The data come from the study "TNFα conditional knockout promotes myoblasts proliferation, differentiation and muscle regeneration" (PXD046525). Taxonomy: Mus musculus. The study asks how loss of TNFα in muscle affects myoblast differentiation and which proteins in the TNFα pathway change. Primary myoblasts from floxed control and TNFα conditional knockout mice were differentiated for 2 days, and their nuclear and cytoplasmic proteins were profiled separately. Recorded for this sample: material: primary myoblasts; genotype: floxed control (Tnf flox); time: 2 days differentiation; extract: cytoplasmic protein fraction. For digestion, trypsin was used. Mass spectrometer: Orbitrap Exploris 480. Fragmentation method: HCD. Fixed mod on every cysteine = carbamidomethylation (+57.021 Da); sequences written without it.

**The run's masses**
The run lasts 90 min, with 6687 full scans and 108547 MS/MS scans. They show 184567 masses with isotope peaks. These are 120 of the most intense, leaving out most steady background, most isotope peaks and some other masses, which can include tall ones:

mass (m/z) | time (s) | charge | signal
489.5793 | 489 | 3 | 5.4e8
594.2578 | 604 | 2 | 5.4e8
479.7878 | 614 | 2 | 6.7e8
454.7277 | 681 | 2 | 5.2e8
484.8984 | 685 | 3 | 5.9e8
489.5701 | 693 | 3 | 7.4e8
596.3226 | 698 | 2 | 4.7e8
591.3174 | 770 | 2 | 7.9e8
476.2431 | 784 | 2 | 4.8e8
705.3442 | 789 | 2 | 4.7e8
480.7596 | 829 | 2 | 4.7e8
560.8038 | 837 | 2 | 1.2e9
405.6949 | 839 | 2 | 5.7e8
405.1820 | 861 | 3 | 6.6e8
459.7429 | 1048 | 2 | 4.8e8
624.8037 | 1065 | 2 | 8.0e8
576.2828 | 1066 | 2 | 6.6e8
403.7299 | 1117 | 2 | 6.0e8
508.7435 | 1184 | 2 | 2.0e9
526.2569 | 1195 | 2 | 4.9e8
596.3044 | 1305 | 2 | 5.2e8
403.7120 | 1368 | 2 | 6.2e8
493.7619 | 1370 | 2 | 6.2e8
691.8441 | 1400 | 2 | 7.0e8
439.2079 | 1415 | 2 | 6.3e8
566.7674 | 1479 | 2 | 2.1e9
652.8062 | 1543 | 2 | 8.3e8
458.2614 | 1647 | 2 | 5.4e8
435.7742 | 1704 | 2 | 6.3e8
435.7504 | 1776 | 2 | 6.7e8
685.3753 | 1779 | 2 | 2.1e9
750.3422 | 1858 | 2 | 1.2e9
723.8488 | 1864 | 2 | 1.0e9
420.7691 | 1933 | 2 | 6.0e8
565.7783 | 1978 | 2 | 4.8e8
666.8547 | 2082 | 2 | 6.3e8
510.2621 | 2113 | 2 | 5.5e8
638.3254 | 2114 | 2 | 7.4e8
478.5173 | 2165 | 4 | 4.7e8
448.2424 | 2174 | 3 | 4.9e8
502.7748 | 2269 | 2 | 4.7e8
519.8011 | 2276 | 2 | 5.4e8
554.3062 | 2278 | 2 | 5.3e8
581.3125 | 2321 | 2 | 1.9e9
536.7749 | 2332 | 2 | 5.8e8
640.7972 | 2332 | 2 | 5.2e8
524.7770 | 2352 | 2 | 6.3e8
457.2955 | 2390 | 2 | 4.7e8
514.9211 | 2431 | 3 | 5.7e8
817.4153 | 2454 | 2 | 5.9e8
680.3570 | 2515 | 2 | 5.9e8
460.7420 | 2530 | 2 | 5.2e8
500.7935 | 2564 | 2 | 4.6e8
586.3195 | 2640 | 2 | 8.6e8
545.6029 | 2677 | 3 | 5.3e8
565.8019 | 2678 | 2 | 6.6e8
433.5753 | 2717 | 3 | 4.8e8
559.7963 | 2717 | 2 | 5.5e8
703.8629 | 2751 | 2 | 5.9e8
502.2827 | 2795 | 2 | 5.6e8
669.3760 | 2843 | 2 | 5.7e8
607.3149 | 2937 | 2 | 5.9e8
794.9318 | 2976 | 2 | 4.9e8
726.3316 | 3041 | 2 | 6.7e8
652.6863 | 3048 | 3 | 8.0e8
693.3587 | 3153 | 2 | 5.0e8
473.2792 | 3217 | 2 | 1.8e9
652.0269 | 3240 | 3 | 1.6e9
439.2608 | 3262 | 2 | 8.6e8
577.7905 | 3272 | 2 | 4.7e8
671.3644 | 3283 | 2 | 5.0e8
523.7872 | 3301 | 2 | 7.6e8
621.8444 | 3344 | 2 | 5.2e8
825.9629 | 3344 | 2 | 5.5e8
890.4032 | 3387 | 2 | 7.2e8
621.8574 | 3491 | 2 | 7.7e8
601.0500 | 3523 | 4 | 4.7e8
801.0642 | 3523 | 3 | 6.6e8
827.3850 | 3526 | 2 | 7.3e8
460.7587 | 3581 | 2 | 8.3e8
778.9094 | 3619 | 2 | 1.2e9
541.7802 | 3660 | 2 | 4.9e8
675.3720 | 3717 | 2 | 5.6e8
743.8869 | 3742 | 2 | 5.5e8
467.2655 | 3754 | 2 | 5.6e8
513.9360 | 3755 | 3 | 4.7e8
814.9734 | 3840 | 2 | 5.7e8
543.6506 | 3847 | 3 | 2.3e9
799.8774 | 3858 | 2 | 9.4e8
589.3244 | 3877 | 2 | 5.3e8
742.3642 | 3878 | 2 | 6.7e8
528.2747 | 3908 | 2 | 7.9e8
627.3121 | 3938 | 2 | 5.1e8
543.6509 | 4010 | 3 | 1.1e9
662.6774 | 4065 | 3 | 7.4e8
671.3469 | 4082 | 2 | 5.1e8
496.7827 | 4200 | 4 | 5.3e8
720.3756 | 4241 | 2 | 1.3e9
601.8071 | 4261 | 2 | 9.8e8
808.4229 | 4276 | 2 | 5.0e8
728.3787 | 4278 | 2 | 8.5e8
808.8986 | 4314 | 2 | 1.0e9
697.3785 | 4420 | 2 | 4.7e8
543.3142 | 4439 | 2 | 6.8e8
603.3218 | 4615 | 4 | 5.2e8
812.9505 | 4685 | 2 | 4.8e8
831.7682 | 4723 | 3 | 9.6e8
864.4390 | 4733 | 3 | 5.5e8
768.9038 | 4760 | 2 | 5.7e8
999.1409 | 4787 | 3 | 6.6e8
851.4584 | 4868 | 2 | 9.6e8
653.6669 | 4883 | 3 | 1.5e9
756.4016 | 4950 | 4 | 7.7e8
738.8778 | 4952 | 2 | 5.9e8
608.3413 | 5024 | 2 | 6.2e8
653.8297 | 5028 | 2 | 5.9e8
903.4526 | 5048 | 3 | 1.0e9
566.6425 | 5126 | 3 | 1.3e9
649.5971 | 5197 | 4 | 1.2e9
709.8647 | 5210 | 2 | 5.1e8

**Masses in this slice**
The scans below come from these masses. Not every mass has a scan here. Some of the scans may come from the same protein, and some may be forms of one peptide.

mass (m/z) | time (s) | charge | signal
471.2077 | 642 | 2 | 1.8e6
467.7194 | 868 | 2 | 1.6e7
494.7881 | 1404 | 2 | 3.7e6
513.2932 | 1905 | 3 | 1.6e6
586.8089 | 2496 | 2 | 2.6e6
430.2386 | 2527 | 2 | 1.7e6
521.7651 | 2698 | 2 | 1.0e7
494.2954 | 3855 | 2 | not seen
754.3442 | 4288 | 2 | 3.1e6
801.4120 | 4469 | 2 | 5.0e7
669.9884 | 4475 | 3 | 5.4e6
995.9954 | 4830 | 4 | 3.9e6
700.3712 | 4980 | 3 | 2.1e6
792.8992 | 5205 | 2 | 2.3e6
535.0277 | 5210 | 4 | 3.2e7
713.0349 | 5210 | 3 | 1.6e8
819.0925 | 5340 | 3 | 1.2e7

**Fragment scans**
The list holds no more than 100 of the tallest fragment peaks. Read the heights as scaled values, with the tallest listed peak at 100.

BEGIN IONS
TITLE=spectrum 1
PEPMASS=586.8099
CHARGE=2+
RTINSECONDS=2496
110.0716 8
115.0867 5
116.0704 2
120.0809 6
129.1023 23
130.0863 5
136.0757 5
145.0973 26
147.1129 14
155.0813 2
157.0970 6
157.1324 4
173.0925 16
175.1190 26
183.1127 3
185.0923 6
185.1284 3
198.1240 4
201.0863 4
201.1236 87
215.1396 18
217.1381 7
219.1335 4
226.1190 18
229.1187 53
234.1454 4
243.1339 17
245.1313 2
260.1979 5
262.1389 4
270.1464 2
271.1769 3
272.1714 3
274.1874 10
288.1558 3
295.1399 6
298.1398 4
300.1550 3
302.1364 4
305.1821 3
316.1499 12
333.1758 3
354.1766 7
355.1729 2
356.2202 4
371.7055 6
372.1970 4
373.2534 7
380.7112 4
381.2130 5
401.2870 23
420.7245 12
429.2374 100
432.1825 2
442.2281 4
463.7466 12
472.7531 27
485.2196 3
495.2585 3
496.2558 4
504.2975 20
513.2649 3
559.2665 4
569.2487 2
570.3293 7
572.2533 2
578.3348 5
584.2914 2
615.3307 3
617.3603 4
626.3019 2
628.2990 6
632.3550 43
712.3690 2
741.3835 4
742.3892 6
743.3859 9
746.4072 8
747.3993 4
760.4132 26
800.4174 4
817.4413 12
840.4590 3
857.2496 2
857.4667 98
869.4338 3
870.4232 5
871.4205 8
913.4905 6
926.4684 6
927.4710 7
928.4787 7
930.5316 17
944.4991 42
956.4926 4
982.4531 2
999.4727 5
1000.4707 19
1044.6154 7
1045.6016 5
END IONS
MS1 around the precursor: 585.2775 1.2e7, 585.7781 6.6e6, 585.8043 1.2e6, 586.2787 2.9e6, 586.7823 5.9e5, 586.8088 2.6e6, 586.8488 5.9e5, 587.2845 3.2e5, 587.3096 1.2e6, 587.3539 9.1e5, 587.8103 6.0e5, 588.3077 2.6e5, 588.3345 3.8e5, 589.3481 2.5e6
Match: DLSPQQMVVR
How sure: 99%
Fragment matches: 157.0970 -> internal-SP-CO | 175.1190 -> y1 | 185.0923 -> internal-SP | 198.1240 -> internal-PQ-CO | 201.1236 -> a2 | 226.1190 -> internal-PQ | 229.1187 -> b2 | 274.1874 -> y2 | 288.1558 -> a3 | 298.1398 -> b3-H2O | 316.1499 -> b3 | 354.1766 -> internal-PQQ | 372.1970 -> y6-NH3++ | 373.2534 -> y3 | 380.7112 -> y6++ | 420.7245 -> y7-NH3++ | 429.2374 -> y7++ | 463.7466 -> y8-H2O++ | 472.7531 -> y8++ | 485.2196 -> internal-PQQM | 504.2975 -> y4 | 615.3307 -> y5-NH3 | 632.3550 -> y5 | 743.3859 -> y6-NH3 | 760.4132 -> y6 | 857.4667 -> y7 | 927.4710 -> y8-NH3 | 928.4787 -> y8-NH3 isotope | 944.4991 -> y8
Likely interfering peptide: LELAEQALASK, charge 2, m/z 586.83; its peaks: 147.1129 -> y1 | 234.1454 -> y2 | 243.1339 -> b2 | 305.1821 -> y3 | 356.2202 -> b3 | 617.3603 -> y6 | 746.4072 -> y7 | 817.4413 -> y8 | 930.5316 -> y9

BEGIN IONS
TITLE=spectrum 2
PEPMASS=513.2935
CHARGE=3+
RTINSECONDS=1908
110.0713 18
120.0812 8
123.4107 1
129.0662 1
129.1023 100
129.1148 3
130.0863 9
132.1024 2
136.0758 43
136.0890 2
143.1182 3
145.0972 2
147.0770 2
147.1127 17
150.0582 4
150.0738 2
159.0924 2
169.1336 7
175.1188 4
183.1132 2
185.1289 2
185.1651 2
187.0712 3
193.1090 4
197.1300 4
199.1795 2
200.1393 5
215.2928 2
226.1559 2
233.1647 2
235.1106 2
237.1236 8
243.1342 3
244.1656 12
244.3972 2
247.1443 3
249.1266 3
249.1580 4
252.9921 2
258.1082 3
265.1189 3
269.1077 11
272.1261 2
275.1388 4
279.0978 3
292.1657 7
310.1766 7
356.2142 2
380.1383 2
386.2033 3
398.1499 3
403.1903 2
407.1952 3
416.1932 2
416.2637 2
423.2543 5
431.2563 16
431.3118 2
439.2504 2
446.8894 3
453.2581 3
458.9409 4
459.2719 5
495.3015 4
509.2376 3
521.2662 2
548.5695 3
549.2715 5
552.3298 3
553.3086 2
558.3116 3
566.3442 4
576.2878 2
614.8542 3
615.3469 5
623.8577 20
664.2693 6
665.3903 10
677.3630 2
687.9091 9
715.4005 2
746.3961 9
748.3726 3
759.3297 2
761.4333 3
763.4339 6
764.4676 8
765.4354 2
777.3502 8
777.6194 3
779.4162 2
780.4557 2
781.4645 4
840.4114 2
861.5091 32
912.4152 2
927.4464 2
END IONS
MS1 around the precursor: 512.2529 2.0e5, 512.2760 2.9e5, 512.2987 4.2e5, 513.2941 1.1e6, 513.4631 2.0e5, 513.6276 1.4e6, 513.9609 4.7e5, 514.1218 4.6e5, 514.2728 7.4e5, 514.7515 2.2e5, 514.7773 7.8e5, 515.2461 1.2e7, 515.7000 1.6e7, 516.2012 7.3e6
Match: YKDAAKPVIELYK
How sure: 99%
Fragment matches: 129.1023 -> y1-H2O | 130.0863 -> y1-NH3 | 136.0758 -> immonium Y | 147.0770 -> y2-NH3++ | 147.1127 -> y1 | 258.1082 -> internal-DAA | 275.1388 -> b5++ | 292.1657 -> b2 | 310.1766 -> y2 | 386.2033 -> internal-KDAA | 407.1952 -> b3 | 423.2543 -> y3 | 431.2563 -> y7++ | 458.9409 -> y12+++ | 459.2719 -> y12+++ isotope | 495.3015 -> y8++ | 549.2715 -> b5 | 558.3116 -> b10++ | 566.3442 -> y10++ | 614.8542 -> b11++ | 615.3469 -> y11-NH3++ | 623.8577 -> y11++ | 665.3903 -> y5 | 677.3630 -> b6 | 687.9091 -> y12++ | 715.4005 -> internal-PVIELY | 764.4676 -> y6 | 861.5091 -> y7

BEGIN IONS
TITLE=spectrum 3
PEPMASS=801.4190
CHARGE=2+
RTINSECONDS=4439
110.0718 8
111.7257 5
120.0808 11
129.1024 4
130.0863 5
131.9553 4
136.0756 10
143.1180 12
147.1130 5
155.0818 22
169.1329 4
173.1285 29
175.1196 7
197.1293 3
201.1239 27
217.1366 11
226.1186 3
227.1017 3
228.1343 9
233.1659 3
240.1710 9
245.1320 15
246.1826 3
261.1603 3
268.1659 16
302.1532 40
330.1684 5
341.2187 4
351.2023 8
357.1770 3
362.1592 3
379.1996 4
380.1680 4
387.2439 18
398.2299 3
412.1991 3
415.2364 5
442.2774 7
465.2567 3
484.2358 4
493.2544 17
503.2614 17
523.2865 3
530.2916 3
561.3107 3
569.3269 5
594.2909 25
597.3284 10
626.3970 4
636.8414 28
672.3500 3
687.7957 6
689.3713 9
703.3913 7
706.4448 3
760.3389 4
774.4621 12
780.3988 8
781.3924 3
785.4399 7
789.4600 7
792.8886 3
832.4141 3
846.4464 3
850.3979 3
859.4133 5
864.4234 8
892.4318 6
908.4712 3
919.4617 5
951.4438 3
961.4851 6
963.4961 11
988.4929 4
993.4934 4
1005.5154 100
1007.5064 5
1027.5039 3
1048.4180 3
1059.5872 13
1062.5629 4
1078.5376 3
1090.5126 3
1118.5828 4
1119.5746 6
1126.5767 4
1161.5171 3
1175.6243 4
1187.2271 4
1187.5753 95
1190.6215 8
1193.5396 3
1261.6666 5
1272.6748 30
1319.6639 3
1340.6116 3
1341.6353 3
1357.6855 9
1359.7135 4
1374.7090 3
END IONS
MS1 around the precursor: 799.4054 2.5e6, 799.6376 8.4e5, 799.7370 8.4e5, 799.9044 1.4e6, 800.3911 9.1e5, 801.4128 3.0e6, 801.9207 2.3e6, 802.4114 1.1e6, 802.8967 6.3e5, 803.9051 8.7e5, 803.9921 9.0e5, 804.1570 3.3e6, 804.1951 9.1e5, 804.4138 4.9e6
Match: SLEPGIPQWANYVK
How sure: 99%
Fragment matches: 129.1024 -> y1-H2O | 130.0863 -> y1-NH3 | 136.0756 -> immonium Y | 147.1130 -> y1 | 173.1285 -> a2 | 201.1239 -> b2 | 246.1826 -> y2 | 268.1659 -> internal-PGI | 330.1684 -> b3 | 412.1991 -> internal-PQW | 484.2358 -> b5 | 503.2614 -> y8++ | 523.2865 -> y4 | 569.3269 -> a6 | 597.3284 -> b6 | 636.8414 -> y11++ | 760.3389 -> internal-PQWANY | 780.3988 -> y6 | 908.4712 -> y7 | 988.4929 -> y8-NH3 | 1005.5154 -> y8 | 1118.5828 -> y9 | 1175.6243 -> y10 | 1272.6748 -> y11

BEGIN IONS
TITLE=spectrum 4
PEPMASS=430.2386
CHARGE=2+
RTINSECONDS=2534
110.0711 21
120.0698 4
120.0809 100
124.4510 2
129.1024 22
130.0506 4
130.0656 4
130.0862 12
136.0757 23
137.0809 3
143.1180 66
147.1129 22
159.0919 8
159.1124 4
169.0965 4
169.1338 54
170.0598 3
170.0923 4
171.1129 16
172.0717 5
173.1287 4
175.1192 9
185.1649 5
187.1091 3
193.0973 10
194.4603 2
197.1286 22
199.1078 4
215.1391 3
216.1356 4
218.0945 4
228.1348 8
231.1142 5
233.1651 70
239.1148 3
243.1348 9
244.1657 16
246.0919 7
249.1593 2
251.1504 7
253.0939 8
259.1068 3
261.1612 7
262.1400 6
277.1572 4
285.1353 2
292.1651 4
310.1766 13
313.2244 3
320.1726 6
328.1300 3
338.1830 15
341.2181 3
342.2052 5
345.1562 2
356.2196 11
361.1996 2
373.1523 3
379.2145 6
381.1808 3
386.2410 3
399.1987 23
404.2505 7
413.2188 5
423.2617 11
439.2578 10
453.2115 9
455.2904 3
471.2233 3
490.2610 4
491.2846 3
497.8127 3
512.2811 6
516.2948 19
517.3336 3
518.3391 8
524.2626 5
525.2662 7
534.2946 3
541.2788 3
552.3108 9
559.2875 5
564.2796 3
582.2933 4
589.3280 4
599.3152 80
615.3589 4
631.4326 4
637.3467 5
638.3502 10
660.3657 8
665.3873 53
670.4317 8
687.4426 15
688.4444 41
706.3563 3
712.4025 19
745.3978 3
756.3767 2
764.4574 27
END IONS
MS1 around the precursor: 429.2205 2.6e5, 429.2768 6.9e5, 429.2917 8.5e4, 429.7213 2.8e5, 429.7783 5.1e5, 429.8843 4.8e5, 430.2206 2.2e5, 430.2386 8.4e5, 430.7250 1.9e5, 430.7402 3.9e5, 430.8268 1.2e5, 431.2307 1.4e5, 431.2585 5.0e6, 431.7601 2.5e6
Match: FISIHDK
How sure: 99%
Fragment matches: 110.0711 -> immonium H | 120.0809 -> immonium F | 129.1024 -> y1-H2O | 130.0862 -> y1-NH3 | 147.1129 -> y1 | 233.1651 -> a2 | 261.1612 -> b2 | 262.1400 -> y2 | 320.1726 -> internal-SIH-H2O | 338.1830 -> internal-SIH | 399.1987 -> y3 | 453.2115 -> internal-SIHD | 512.2811 -> y4 | 582.2933 -> y5-NH3 | 599.3152 -> y5 | 712.4025 -> y6

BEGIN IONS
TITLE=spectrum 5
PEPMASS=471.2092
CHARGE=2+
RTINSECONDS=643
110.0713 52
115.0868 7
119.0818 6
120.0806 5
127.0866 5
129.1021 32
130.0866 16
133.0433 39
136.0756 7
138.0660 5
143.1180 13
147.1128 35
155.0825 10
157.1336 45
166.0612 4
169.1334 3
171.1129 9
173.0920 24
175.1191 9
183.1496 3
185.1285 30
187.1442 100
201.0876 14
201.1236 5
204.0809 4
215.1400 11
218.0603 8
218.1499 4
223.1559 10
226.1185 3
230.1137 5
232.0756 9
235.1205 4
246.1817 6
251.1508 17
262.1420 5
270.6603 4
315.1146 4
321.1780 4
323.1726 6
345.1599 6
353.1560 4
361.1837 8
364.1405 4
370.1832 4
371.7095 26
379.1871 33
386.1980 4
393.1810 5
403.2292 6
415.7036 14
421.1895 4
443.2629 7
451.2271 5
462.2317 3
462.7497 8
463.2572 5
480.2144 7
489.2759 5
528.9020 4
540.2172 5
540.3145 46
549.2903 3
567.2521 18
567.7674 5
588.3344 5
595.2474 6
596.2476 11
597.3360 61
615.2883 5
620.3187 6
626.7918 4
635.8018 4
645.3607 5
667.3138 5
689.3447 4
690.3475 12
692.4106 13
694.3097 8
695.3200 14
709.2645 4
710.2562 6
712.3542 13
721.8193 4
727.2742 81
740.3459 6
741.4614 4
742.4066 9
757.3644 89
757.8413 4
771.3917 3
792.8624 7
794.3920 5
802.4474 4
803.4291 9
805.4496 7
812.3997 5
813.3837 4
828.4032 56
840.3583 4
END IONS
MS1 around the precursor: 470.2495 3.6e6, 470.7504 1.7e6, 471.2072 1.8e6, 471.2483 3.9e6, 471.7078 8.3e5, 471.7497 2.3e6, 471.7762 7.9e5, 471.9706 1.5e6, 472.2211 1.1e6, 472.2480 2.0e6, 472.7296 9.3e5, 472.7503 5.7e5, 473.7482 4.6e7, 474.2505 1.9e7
Match: TICSSMDK
How sure: 99%
Fragment matches: 129.1021 -> y1-H2O | 130.0866 -> y1-NH3 | 133.0433 -> immonium C(cam) | 147.1128 -> y1 | 187.1442 -> a2 | 215.1400 -> b2 | 262.1420 -> y2 | 364.1405 -> y6++ | 393.1810 -> y3 | 480.2144 -> y4 | 567.2521 -> y5 | 709.2645 -> y6-H2O | 710.2562 -> y6-NH3 | 727.2742 -> y6 | 840.3583 -> y7

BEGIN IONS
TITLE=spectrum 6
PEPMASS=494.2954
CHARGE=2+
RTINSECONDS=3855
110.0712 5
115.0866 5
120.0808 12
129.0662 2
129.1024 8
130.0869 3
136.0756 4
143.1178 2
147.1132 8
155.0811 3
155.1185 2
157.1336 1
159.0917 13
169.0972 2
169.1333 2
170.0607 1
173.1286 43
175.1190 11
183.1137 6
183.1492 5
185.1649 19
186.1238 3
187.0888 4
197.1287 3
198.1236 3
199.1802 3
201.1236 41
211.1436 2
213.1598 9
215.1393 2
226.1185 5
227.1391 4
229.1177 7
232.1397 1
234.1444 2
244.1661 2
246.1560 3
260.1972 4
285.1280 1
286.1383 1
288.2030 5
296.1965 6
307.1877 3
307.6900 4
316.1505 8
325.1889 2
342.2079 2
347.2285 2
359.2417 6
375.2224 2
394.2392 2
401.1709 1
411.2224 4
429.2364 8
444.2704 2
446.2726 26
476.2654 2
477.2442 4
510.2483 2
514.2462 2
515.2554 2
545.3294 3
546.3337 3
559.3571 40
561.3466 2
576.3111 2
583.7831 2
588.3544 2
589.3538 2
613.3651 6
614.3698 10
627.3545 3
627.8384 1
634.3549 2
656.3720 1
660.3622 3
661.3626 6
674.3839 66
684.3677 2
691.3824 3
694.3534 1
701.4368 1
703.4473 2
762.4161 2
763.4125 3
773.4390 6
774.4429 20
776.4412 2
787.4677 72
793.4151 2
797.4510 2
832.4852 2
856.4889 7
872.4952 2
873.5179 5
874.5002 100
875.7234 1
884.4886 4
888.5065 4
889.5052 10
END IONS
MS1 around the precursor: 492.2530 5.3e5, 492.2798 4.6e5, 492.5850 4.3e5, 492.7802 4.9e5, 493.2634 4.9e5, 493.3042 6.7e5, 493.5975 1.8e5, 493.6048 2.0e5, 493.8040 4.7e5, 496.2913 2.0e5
Match: ISLDLSLAR
How sure: 99%
Fragment matches: 173.1286 -> a2 | 175.1190 -> y1 | 183.1137 -> b2-H2O | 201.1236 -> b2 | 229.1177 -> internal-LD | 246.1560 -> y2 | 296.1965 -> b3-H2O | 316.1505 -> internal-SLD | 359.2417 -> y3 | 394.2392 -> y7++ | 411.2224 -> b4-H2O | 429.2364 -> b4 | 446.2726 -> y4 | 559.3571 -> y5 | 656.3720 -> y6-H2O | 674.3839 -> y6 | 787.4677 -> y7 | 856.4889 -> y8-H2O | 874.5002 -> y8

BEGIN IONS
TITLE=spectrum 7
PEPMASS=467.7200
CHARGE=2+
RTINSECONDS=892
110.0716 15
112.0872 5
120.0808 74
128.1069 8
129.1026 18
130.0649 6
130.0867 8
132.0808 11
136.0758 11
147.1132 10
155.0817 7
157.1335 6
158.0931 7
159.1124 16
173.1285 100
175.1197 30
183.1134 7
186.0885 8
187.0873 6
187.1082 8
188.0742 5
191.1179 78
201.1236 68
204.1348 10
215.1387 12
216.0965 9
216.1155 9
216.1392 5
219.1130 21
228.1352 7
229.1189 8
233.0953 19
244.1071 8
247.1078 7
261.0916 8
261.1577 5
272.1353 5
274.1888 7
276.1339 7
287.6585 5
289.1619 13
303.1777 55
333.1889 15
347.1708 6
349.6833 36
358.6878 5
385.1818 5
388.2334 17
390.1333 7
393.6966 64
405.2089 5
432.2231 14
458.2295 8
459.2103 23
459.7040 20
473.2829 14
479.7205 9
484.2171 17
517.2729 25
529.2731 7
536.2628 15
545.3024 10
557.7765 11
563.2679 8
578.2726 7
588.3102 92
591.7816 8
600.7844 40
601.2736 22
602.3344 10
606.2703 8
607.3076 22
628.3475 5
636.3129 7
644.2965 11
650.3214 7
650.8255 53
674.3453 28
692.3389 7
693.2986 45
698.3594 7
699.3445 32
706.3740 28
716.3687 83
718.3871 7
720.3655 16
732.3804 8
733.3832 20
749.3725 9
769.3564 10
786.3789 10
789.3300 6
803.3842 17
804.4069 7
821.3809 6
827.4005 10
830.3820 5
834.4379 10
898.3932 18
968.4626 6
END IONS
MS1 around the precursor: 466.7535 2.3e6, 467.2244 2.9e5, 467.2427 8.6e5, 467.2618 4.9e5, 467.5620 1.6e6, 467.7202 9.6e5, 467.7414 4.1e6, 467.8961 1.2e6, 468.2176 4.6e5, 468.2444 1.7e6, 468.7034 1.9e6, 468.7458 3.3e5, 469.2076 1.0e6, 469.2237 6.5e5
Match: MEELEAGR
How sure: 90%
Fragment matches: 112.0872 -> immonium R-NH3 | 158.0931 -> y1-NH3 | 175.1197 -> y1 | 233.0953 -> a2 | 261.0916 -> b2 | 303.1777 -> y3 | 390.1333 -> b3 | 432.2231 -> y4 | 459.2103 -> p-NH3++ | 545.3024 -> y5 | 674.3453 -> y6 | 803.3842 -> y7

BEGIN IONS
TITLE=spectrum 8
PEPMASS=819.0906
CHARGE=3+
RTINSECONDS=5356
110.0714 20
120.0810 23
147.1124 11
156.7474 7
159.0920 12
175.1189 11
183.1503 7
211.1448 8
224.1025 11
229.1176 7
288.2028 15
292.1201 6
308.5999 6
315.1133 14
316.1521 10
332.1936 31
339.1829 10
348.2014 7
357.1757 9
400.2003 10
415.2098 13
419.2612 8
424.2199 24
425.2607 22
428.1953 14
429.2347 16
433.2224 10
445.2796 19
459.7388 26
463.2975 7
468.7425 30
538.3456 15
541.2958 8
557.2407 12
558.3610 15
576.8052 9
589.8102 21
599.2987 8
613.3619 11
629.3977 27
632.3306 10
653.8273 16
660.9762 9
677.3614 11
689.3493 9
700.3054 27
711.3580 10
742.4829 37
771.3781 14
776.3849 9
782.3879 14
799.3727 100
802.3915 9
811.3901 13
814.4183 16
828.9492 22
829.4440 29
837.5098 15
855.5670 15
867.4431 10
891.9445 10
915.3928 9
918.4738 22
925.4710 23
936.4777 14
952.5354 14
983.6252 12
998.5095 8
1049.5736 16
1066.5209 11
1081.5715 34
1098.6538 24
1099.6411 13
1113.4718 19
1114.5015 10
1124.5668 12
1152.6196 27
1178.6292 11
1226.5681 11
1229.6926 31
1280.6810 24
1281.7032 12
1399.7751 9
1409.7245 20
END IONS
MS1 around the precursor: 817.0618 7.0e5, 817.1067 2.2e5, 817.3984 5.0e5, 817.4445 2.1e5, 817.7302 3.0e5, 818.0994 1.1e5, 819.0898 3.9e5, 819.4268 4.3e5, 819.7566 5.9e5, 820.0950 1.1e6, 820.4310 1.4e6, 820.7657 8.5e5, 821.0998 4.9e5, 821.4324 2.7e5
Match: AEHSFAGVPCGIMDQLIALLGQK
How sure: 99%
Fragment matches: 110.0714 -> immonium H | 120.0810 -> immonium F | 147.1124 -> y1 | 315.1133 -> internal-PCG | 332.1936 -> y3 | 357.1757 -> internal-DQL | 428.1953 -> internal-PCGI | 445.2796 -> y4 | 557.2407 -> b11++ | 558.3610 -> y5 | 629.3977 -> y6 | 700.3054 -> b7 | 742.4829 -> y7 | 771.3781 -> a8 | 799.3727 -> b8 | 828.9492 -> y15++ | 829.4440 -> y15++ isotope | 855.5670 -> y8 | 983.6252 -> y9 | 1098.6538 -> y10 | 1113.4718 -> b11 | 1226.5681 -> b12 | 1229.6926 -> y11

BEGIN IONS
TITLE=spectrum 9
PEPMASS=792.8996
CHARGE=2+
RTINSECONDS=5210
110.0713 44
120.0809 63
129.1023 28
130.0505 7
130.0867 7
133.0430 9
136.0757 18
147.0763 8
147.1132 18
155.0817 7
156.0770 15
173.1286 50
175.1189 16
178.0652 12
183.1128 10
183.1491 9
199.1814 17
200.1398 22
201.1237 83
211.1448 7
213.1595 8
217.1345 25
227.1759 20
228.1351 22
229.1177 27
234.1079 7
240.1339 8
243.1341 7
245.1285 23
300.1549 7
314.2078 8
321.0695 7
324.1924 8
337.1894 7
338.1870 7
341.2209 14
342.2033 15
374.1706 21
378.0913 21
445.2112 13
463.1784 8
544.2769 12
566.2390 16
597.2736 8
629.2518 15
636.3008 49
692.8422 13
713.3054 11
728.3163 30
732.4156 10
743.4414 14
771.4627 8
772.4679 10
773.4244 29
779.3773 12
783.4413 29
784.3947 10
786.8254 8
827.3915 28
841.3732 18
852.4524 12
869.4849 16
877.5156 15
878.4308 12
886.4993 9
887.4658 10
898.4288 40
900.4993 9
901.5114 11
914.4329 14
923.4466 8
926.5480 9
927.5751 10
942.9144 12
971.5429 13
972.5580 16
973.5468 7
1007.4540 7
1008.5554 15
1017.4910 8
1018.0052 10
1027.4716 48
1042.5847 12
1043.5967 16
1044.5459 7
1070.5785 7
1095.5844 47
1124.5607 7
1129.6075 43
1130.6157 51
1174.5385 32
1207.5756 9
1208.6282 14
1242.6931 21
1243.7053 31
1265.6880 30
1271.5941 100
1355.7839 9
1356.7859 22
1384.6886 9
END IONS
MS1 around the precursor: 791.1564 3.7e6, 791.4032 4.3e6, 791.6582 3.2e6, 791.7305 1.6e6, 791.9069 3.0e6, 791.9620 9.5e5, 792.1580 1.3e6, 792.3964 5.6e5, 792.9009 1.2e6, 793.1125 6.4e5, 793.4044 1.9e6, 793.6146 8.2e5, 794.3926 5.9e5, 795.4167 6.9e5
Match: SILPFEAVVCMYR
How sure: 99%
Fragment matches: 120.0809 -> immonium F | 133.0430 -> immonium C(cam) | 136.0757 -> immonium Y | 173.1286 -> a2 | 175.1189 -> y1 | 183.1128 -> b2-H2O | 201.1237 -> b2 | 300.1549 -> internal-EAV | 314.2078 -> b3 | 338.1870 -> y2 | 374.1706 -> internal-PFE | 445.2112 -> internal-PFEA | 544.2769 -> internal-PFEAV | 629.2518 -> y4 | 636.3008 -> y10++ | 692.8422 -> y11++ | 728.3163 -> y5 | 784.3947 -> p-NH3++ | 827.3915 -> y6 | 898.4288 -> y7 | 1027.4716 -> y8 | 1174.5385 -> y9 | 1271.5941 -> y10 | 1384.6886 -> y11

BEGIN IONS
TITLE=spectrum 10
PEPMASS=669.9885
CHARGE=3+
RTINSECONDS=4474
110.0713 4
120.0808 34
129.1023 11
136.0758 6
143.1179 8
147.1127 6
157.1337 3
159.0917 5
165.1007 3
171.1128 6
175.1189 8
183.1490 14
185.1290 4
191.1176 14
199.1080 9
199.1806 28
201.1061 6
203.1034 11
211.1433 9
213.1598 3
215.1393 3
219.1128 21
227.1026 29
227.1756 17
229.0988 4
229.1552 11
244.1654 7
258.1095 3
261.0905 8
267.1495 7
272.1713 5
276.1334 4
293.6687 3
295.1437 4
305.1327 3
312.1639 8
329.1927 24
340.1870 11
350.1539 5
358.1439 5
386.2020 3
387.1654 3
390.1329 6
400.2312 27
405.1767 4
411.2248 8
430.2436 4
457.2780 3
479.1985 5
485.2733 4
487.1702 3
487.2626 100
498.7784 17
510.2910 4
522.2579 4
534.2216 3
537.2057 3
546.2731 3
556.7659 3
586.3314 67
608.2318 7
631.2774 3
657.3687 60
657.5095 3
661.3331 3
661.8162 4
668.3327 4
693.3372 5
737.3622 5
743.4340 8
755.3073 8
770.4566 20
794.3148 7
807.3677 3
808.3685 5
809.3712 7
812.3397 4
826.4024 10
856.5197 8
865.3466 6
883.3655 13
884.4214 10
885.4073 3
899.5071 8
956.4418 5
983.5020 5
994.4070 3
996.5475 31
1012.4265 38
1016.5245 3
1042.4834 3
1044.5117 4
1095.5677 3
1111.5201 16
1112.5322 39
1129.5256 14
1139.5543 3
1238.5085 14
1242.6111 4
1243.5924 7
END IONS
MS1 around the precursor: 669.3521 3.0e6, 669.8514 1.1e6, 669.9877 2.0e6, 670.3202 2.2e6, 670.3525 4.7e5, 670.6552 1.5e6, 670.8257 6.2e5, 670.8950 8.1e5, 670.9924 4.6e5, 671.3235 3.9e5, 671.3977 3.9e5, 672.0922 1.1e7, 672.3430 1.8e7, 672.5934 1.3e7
Match: AFMEEFGAEPELAVSAPGR
How sure: 99%
Fragment matches: 120.0808 -> immonium F | 143.1179 -> internal-AV-CO | 157.1337 -> internal-LA-CO | 165.1007 -> y3++ | 171.1128 -> internal-AV | 175.1189 -> y1 | 185.1290 -> internal-LA | 191.1176 -> a2 | 199.1080 -> internal-EP-CO | 219.1128 -> b2 | 227.1026 -> internal-EP | 258.1095 -> internal-GAE | 261.0905 -> internal-ME | 276.1334 -> internal-FGA | 293.6687 -> y6++ | 312.1639 -> y3-NH3 | 329.1927 -> y3 | 340.1870 -> internal-PEL | 350.1539 -> b3 | 390.1329 -> internal-MEE | 400.2312 -> y4 | 405.1767 -> internal-EFGA | 411.2248 -> internal-PELA | 479.1985 -> b4 | 487.2626 -> y5 | 498.7784 -> y10++ | 510.2910 -> internal-PELAV | 537.2057 -> internal-FMEE | 586.3314 -> y6 | 657.3687 -> y7 | 755.3073 -> b6 | 770.4566 -> y8 | 794.3148 -> b7-H2O | 865.3466 -> b8-H2O | 883.3655 -> b8 | 994.4070 -> b9-H2O | 996.5475 -> y10 | 1238.5085 -> b11

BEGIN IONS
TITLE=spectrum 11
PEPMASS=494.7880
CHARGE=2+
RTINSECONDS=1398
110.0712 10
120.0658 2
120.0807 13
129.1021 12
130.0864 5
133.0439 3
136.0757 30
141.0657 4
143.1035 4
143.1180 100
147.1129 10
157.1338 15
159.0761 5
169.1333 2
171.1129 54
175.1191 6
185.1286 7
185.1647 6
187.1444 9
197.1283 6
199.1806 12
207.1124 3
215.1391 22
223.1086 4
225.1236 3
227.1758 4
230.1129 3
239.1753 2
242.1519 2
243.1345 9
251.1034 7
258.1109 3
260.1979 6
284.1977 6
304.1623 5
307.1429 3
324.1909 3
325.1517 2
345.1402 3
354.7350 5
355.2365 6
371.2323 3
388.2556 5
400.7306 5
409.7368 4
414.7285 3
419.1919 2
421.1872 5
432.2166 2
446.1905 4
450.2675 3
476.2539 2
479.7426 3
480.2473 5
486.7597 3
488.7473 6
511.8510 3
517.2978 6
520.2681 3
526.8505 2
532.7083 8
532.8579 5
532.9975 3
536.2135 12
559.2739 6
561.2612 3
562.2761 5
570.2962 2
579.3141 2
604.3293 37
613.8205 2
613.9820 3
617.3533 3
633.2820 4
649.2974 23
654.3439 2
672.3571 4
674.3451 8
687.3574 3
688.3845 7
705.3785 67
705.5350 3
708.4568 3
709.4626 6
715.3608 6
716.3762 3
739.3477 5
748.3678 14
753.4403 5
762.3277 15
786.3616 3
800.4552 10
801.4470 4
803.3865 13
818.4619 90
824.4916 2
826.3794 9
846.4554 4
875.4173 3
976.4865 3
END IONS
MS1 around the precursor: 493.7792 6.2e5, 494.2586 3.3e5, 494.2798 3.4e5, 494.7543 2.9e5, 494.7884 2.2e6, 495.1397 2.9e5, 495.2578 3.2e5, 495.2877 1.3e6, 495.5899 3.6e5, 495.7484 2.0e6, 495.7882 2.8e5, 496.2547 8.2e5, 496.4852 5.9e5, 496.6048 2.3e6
Match: AVLTSEQLK
How sure: 99%
Fragment matches: 129.1021 -> y1-H2O | 130.0864 -> y1-NH3 | 143.1180 -> a2 | 147.1129 -> y1 | 171.1129 -> b2 | 187.1444 -> internal-LT-CO | 197.1283 -> internal-LT-H2O | 215.1391 -> internal-LT | 230.1129 -> internal-EQ-CO | 242.1519 -> internal-QL | 258.1109 -> internal-EQ | 260.1979 -> y2 | 284.1977 -> b3 | 345.1402 -> internal-SEQ | 371.2323 -> y3-NH3 | 388.2556 -> y3 | 400.7306 -> y7-H2O++ | 409.7368 -> y7++ | 446.1905 -> internal-TSEQ | 450.2675 -> y8-H2O++ | 517.2978 -> y4 | 604.3293 -> y5 | 705.3785 -> y6 | 800.4552 -> y7-H2O | 818.4619 -> y7
Likely interfering peptide: ELVLDNCK, charge 2, m/z 495.75; its peaks: 243.1345 -> b2 | 307.1429 -> y2 | 421.1872 -> y3 | 536.2135 -> y4 | 649.2974 -> y5 | 748.3678 -> y6

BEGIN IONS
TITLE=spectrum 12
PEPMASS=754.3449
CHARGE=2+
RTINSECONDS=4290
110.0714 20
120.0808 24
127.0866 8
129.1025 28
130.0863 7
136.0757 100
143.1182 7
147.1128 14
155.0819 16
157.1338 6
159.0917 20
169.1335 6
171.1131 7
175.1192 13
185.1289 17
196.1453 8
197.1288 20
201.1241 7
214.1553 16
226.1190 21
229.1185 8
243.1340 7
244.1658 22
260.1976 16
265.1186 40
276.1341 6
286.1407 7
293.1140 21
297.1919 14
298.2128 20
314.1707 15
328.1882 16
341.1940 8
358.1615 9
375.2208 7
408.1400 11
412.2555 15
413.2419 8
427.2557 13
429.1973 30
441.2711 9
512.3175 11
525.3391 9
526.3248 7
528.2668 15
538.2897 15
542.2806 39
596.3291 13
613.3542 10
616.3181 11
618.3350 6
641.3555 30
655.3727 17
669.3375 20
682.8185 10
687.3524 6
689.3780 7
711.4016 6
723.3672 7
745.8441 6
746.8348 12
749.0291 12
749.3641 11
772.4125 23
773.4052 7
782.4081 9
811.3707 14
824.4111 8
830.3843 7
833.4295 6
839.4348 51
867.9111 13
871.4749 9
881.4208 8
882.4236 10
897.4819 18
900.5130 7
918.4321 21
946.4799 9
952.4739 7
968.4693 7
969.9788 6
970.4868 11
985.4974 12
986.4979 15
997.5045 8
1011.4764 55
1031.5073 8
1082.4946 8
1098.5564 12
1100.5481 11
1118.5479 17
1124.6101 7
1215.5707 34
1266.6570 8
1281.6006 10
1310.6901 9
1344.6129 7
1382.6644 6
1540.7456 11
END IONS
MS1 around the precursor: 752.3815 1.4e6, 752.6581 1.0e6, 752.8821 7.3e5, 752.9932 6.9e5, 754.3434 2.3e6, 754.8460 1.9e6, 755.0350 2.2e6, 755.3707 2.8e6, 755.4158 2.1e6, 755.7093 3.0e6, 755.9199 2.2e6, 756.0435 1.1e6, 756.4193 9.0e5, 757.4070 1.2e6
Match: YEDNFGLMYDLK
How sure: 99%
Fragment matches: 120.0808 -> immonium F | 129.1025 -> y1-H2O | 130.0863 -> y1-NH3 | 136.0757 -> immonium Y | 147.1128 -> y1 | 260.1976 -> y2 | 265.1186 -> a2 | 293.1140 -> b2 | 375.2208 -> y3 | 408.1400 -> b3 | 538.2897 -> y4 | 669.3375 -> y5 | 782.4081 -> y6 | 839.4348 -> y7 | 986.4979 -> y8 | 1100.5481 -> y9 | 1215.5707 -> y10 | 1344.6129 -> y11
Likely interfering peptide: GPAVGIDLGTTYSCVGVFQHGK, charge 3, m/z 755.04; its peaks: 155.0819 -> b2 | 226.1190 -> b3 | 341.1940 -> y3 | 616.3181 -> y5 | 772.4125 -> y7 | 871.4749 -> y8 | 1031.5073 -> y9 | 1118.5479 -> y10 | 1281.6006 -> y11

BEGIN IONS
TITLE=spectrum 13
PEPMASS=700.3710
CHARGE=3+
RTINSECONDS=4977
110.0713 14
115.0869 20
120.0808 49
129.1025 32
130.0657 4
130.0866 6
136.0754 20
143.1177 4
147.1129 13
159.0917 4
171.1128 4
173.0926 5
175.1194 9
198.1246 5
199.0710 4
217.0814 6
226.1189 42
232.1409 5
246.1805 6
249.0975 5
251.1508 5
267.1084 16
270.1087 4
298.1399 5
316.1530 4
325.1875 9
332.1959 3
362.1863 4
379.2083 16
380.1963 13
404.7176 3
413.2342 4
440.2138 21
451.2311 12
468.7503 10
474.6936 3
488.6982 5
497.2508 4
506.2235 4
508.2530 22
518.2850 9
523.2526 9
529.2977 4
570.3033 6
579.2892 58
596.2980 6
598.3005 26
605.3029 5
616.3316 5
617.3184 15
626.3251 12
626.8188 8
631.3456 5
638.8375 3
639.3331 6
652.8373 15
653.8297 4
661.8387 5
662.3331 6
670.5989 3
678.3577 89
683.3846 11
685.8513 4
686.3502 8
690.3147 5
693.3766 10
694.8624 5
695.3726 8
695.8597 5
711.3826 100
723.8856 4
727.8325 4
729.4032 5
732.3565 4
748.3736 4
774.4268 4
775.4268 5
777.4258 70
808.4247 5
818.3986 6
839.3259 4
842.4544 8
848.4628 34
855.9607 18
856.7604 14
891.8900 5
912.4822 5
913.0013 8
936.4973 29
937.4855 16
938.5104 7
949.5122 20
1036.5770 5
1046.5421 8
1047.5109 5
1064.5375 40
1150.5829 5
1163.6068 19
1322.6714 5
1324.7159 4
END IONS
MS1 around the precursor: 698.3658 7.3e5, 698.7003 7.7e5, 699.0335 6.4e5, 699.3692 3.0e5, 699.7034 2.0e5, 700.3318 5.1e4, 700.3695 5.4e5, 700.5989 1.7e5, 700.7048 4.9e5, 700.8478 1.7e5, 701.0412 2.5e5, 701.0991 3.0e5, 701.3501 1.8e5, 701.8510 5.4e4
Match: EHLAFLPQVDTAVVAEFGR
How sure: 99%
Fragment matches: 110.0713 -> immonium H | 120.0808 -> immonium F | 143.1177 -> internal-AV-CO | 171.1128 -> internal-AV | 173.0926 -> internal-TA | 175.1194 -> y1 | 199.0710 -> internal-DT-H2O | 217.0814 -> internal-DT | 226.1189 -> b4++ | 232.1409 -> y2 | 249.0975 -> b2-H2O | 251.1508 -> internal-HL | 267.1084 -> b2 | 298.1399 -> internal-VDT-H2O | 316.1530 -> internal-VDT | 325.1875 -> internal-PQV | 332.1959 -> internal-LAF | 362.1863 -> b3-H2O | 379.2083 -> y3 | 380.1963 -> b3 | 404.7176 -> b7++ | 440.2138 -> internal-PQVD | 451.2311 -> b4 | 468.7503 -> b8++ | 508.2530 -> y4 | 518.2850 -> b9++ | 570.3033 -> a5 | 579.2892 -> y5 | 598.3005 -> b5 | 617.3184 -> b11-H2O++ | 626.3251 -> b11++ | 652.8373 -> b12-H2O++ | 661.8387 -> b12++ | 678.3577 -> y6 | 683.3846 -> a6 | 685.8513 -> y13-H2O++ | 686.3502 -> y13-NH3++ | 693.3766 -> b6-H2O | 694.8624 -> y13++ | 711.3826 -> b6 | 777.4258 -> y7 | 848.4628 -> y8 | 936.4973 -> b8 | 949.5122 -> y9 | 1047.5109 -> y10-NH3 | 1064.5375 -> y10 | 1150.5829 -> b10 | 1163.6068 -> y11 | 1322.6714 -> b12

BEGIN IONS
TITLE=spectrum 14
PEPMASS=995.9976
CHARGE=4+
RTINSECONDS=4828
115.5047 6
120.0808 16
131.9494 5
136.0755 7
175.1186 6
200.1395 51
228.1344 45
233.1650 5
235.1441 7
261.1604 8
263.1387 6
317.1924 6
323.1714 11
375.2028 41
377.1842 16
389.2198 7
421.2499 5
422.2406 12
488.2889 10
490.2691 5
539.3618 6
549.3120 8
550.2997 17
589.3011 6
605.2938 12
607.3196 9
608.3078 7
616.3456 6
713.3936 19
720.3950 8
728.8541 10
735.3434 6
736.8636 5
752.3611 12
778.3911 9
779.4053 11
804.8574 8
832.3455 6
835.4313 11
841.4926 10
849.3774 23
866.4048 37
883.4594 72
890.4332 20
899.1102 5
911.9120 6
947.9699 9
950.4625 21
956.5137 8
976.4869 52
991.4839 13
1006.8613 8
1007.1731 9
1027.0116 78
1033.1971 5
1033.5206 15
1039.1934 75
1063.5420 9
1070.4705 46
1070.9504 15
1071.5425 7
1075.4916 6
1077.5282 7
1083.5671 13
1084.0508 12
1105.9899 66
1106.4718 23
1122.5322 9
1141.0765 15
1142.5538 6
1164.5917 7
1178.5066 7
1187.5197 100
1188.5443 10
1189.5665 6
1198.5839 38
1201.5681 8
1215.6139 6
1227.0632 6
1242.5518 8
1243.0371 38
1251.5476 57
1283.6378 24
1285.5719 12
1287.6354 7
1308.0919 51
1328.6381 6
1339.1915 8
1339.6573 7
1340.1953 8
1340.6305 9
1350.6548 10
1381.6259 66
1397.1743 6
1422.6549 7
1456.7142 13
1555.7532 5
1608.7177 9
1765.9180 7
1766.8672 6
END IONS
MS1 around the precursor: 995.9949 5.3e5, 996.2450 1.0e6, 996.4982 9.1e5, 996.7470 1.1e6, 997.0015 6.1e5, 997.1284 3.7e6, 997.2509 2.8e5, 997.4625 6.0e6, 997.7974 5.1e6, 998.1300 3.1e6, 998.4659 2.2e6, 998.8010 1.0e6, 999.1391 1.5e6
Match: VYNLDFNPPQVQGIDDITGEPLVQQEDDKPEAVAAR
How sure: 99%
Fragment matches: 120.0808 -> immonium F | 136.0755 -> immonium Y | 175.1186 -> y1 | 200.1395 -> internal-NL-CO | 228.1344 -> internal-NL | 235.1441 -> a2 | 263.1387 -> b2 | 317.1924 -> y3 | 323.1714 -> internal-PPQ | 377.1842 -> b3 | 421.2499 -> y8++ | 422.2406 -> internal-PPQV | 490.2691 -> b4 | 550.2997 -> internal-PPQVQ | 589.3011 -> y16+++ | 605.2938 -> b5 | 607.3196 -> internal-PPQVQG | 616.3456 -> y6 | 713.3936 -> y7 | 728.8541 -> y13++ | 735.3434 -> b6-NH3 | 752.3611 -> b6 | 778.3911 -> y14++ | 841.4926 -> y8 | 849.3774 -> b7-NH3 | 866.4048 -> b7 | 883.4594 -> y16++ | 947.9699 -> y17++ | 956.5137 -> y9 | 976.4869 -> y18++ | 991.4839 -> p-H2O++++ | 1027.0116 -> y19++ | 1039.1934 -> y29+++ | 1071.5425 -> y10 | 1083.5671 -> y20++ | 1141.0765 -> y21++ | 1164.5917 -> y32+++ | 1189.5665 -> y22-H2O++ | 1198.5839 -> y22++ | 1283.6378 -> y24++ | 1287.6354 -> b11 | 1328.6381 -> y12 | 1397.1743 -> y26++ | 1456.7142 -> y13 | 1555.7532 -> y14 | 1765.9180 -> y16

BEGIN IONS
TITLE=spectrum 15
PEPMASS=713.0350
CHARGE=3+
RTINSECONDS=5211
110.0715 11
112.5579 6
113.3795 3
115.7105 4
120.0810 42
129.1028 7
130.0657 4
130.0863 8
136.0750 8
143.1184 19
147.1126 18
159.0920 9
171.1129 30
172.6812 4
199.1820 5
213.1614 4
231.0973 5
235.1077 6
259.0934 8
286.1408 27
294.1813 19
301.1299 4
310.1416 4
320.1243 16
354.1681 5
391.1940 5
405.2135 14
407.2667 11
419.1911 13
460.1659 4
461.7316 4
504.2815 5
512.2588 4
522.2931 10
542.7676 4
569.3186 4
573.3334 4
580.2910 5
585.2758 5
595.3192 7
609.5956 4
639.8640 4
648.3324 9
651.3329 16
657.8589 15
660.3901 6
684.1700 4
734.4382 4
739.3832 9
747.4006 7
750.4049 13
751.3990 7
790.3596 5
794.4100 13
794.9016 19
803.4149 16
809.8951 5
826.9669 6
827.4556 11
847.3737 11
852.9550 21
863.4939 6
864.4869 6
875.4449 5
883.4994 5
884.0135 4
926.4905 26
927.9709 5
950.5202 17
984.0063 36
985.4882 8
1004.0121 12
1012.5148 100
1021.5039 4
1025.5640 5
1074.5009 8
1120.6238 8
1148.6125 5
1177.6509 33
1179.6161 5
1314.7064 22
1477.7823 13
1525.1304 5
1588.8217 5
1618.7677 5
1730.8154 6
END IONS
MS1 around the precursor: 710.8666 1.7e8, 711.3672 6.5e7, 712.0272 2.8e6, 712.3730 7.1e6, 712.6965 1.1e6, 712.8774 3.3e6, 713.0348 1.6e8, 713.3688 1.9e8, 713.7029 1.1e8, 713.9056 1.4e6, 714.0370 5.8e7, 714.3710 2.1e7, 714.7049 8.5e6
Match: IGDFVQYHGGISLVEDLFK
How sure: 99%
Fragment matches: 110.0715 -> immonium H | 120.0810 -> immonium F | 129.1028 -> y1-H2O | 130.0863 -> y1-NH3 | 136.0750 -> immonium Y | 143.1184 -> a2 | 147.1126 -> y1 | 171.1129 -> b2 | 213.1614 -> internal-LV | 286.1408 -> b3 | 294.1813 -> y2 | 301.1299 -> internal-YH | 320.1243 -> internal-GDF | 407.2667 -> y3 | 419.1911 -> internal-GDFV | 504.2815 -> y4-H2O | 522.2931 -> y4 | 651.3329 -> y5 | 657.8589 -> y12++ | 739.3832 -> y13++ | 750.4049 -> y6 | 794.4100 -> y14-H2O++ | 794.9016 -> y14-NH3++ | 803.4149 -> y14++ | 852.9550 -> y15++ | 863.4939 -> y7 | 926.4905 -> y16++ | 950.5202 -> y8 | 984.0063 -> y17++ | 1004.0121 -> y18-NH3++ | 1012.5148 -> y18++ | 1074.5009 -> b10 | 1120.6238 -> y10 | 1177.6509 -> y11 | 1314.7064 -> y12 | 1477.7823 -> y13 | 1588.8217 -> y14-NH3 | 1730.8154 -> b16

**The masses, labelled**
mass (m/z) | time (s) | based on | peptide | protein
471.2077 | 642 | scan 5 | TICSSMDK | Hars2
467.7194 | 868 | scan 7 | MEELEAGR | Galk1
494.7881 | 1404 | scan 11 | AVLTSEQLK | Hars2
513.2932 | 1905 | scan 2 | YKDAAKPVIELYK | Ak4
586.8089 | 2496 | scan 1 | DLSPQQMVVR | Hars2
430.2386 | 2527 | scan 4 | FISIHDK | Me1
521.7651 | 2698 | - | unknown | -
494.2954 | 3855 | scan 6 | ISLDLSLAR | Hars2
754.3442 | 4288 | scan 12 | YEDNFGLMYDLK | Hars2
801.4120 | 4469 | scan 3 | SLEPGIPQWANYVK | Galk1
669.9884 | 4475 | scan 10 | AFMEEFGAEPELAVSAPGR | Galk1
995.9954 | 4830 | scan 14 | VYNLDFNPPQVQGIDDITGEPLVQQEDDKPEAVAAR | Ak4
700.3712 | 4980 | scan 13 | EHLAFLPQVDTAVVAEFGR | Commd2
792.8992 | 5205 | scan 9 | SILPFEAVVCMYR | Rdh10
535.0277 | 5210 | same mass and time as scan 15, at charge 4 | IGDFVQYHGGISLVEDLFK | Hars2
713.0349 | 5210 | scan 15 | IGDFVQYHGGISLVEDLFK | Hars2
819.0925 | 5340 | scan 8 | AEHSFAGVPCGIMDQLIALLGQK | Galk1

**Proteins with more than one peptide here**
- Scans 1, 5, 6, 11, 12 and 15: 6 peptides of Histidine--tRNA ligase, mitochondrial (Hars2, Q99KK9). These scans cover residues 38-46, 64-73, 107-118, 233-240, 267-285 and 318-326 of its 505 residues.
- Scans 2 and 14: 2 peptides of Adenylate kinase 4, mitochondrial (Ak4, Q9WUR9). These scans cover residues 135-170 and 174-186 of its 223 residues.
- Scans 3, 7, 8 and 10: 4 peptides of Galactokinase (Galk1, Q9R0N0). These scans cover residues 19-37, 98-111, 173-195 and 260-267 of its 392 residues.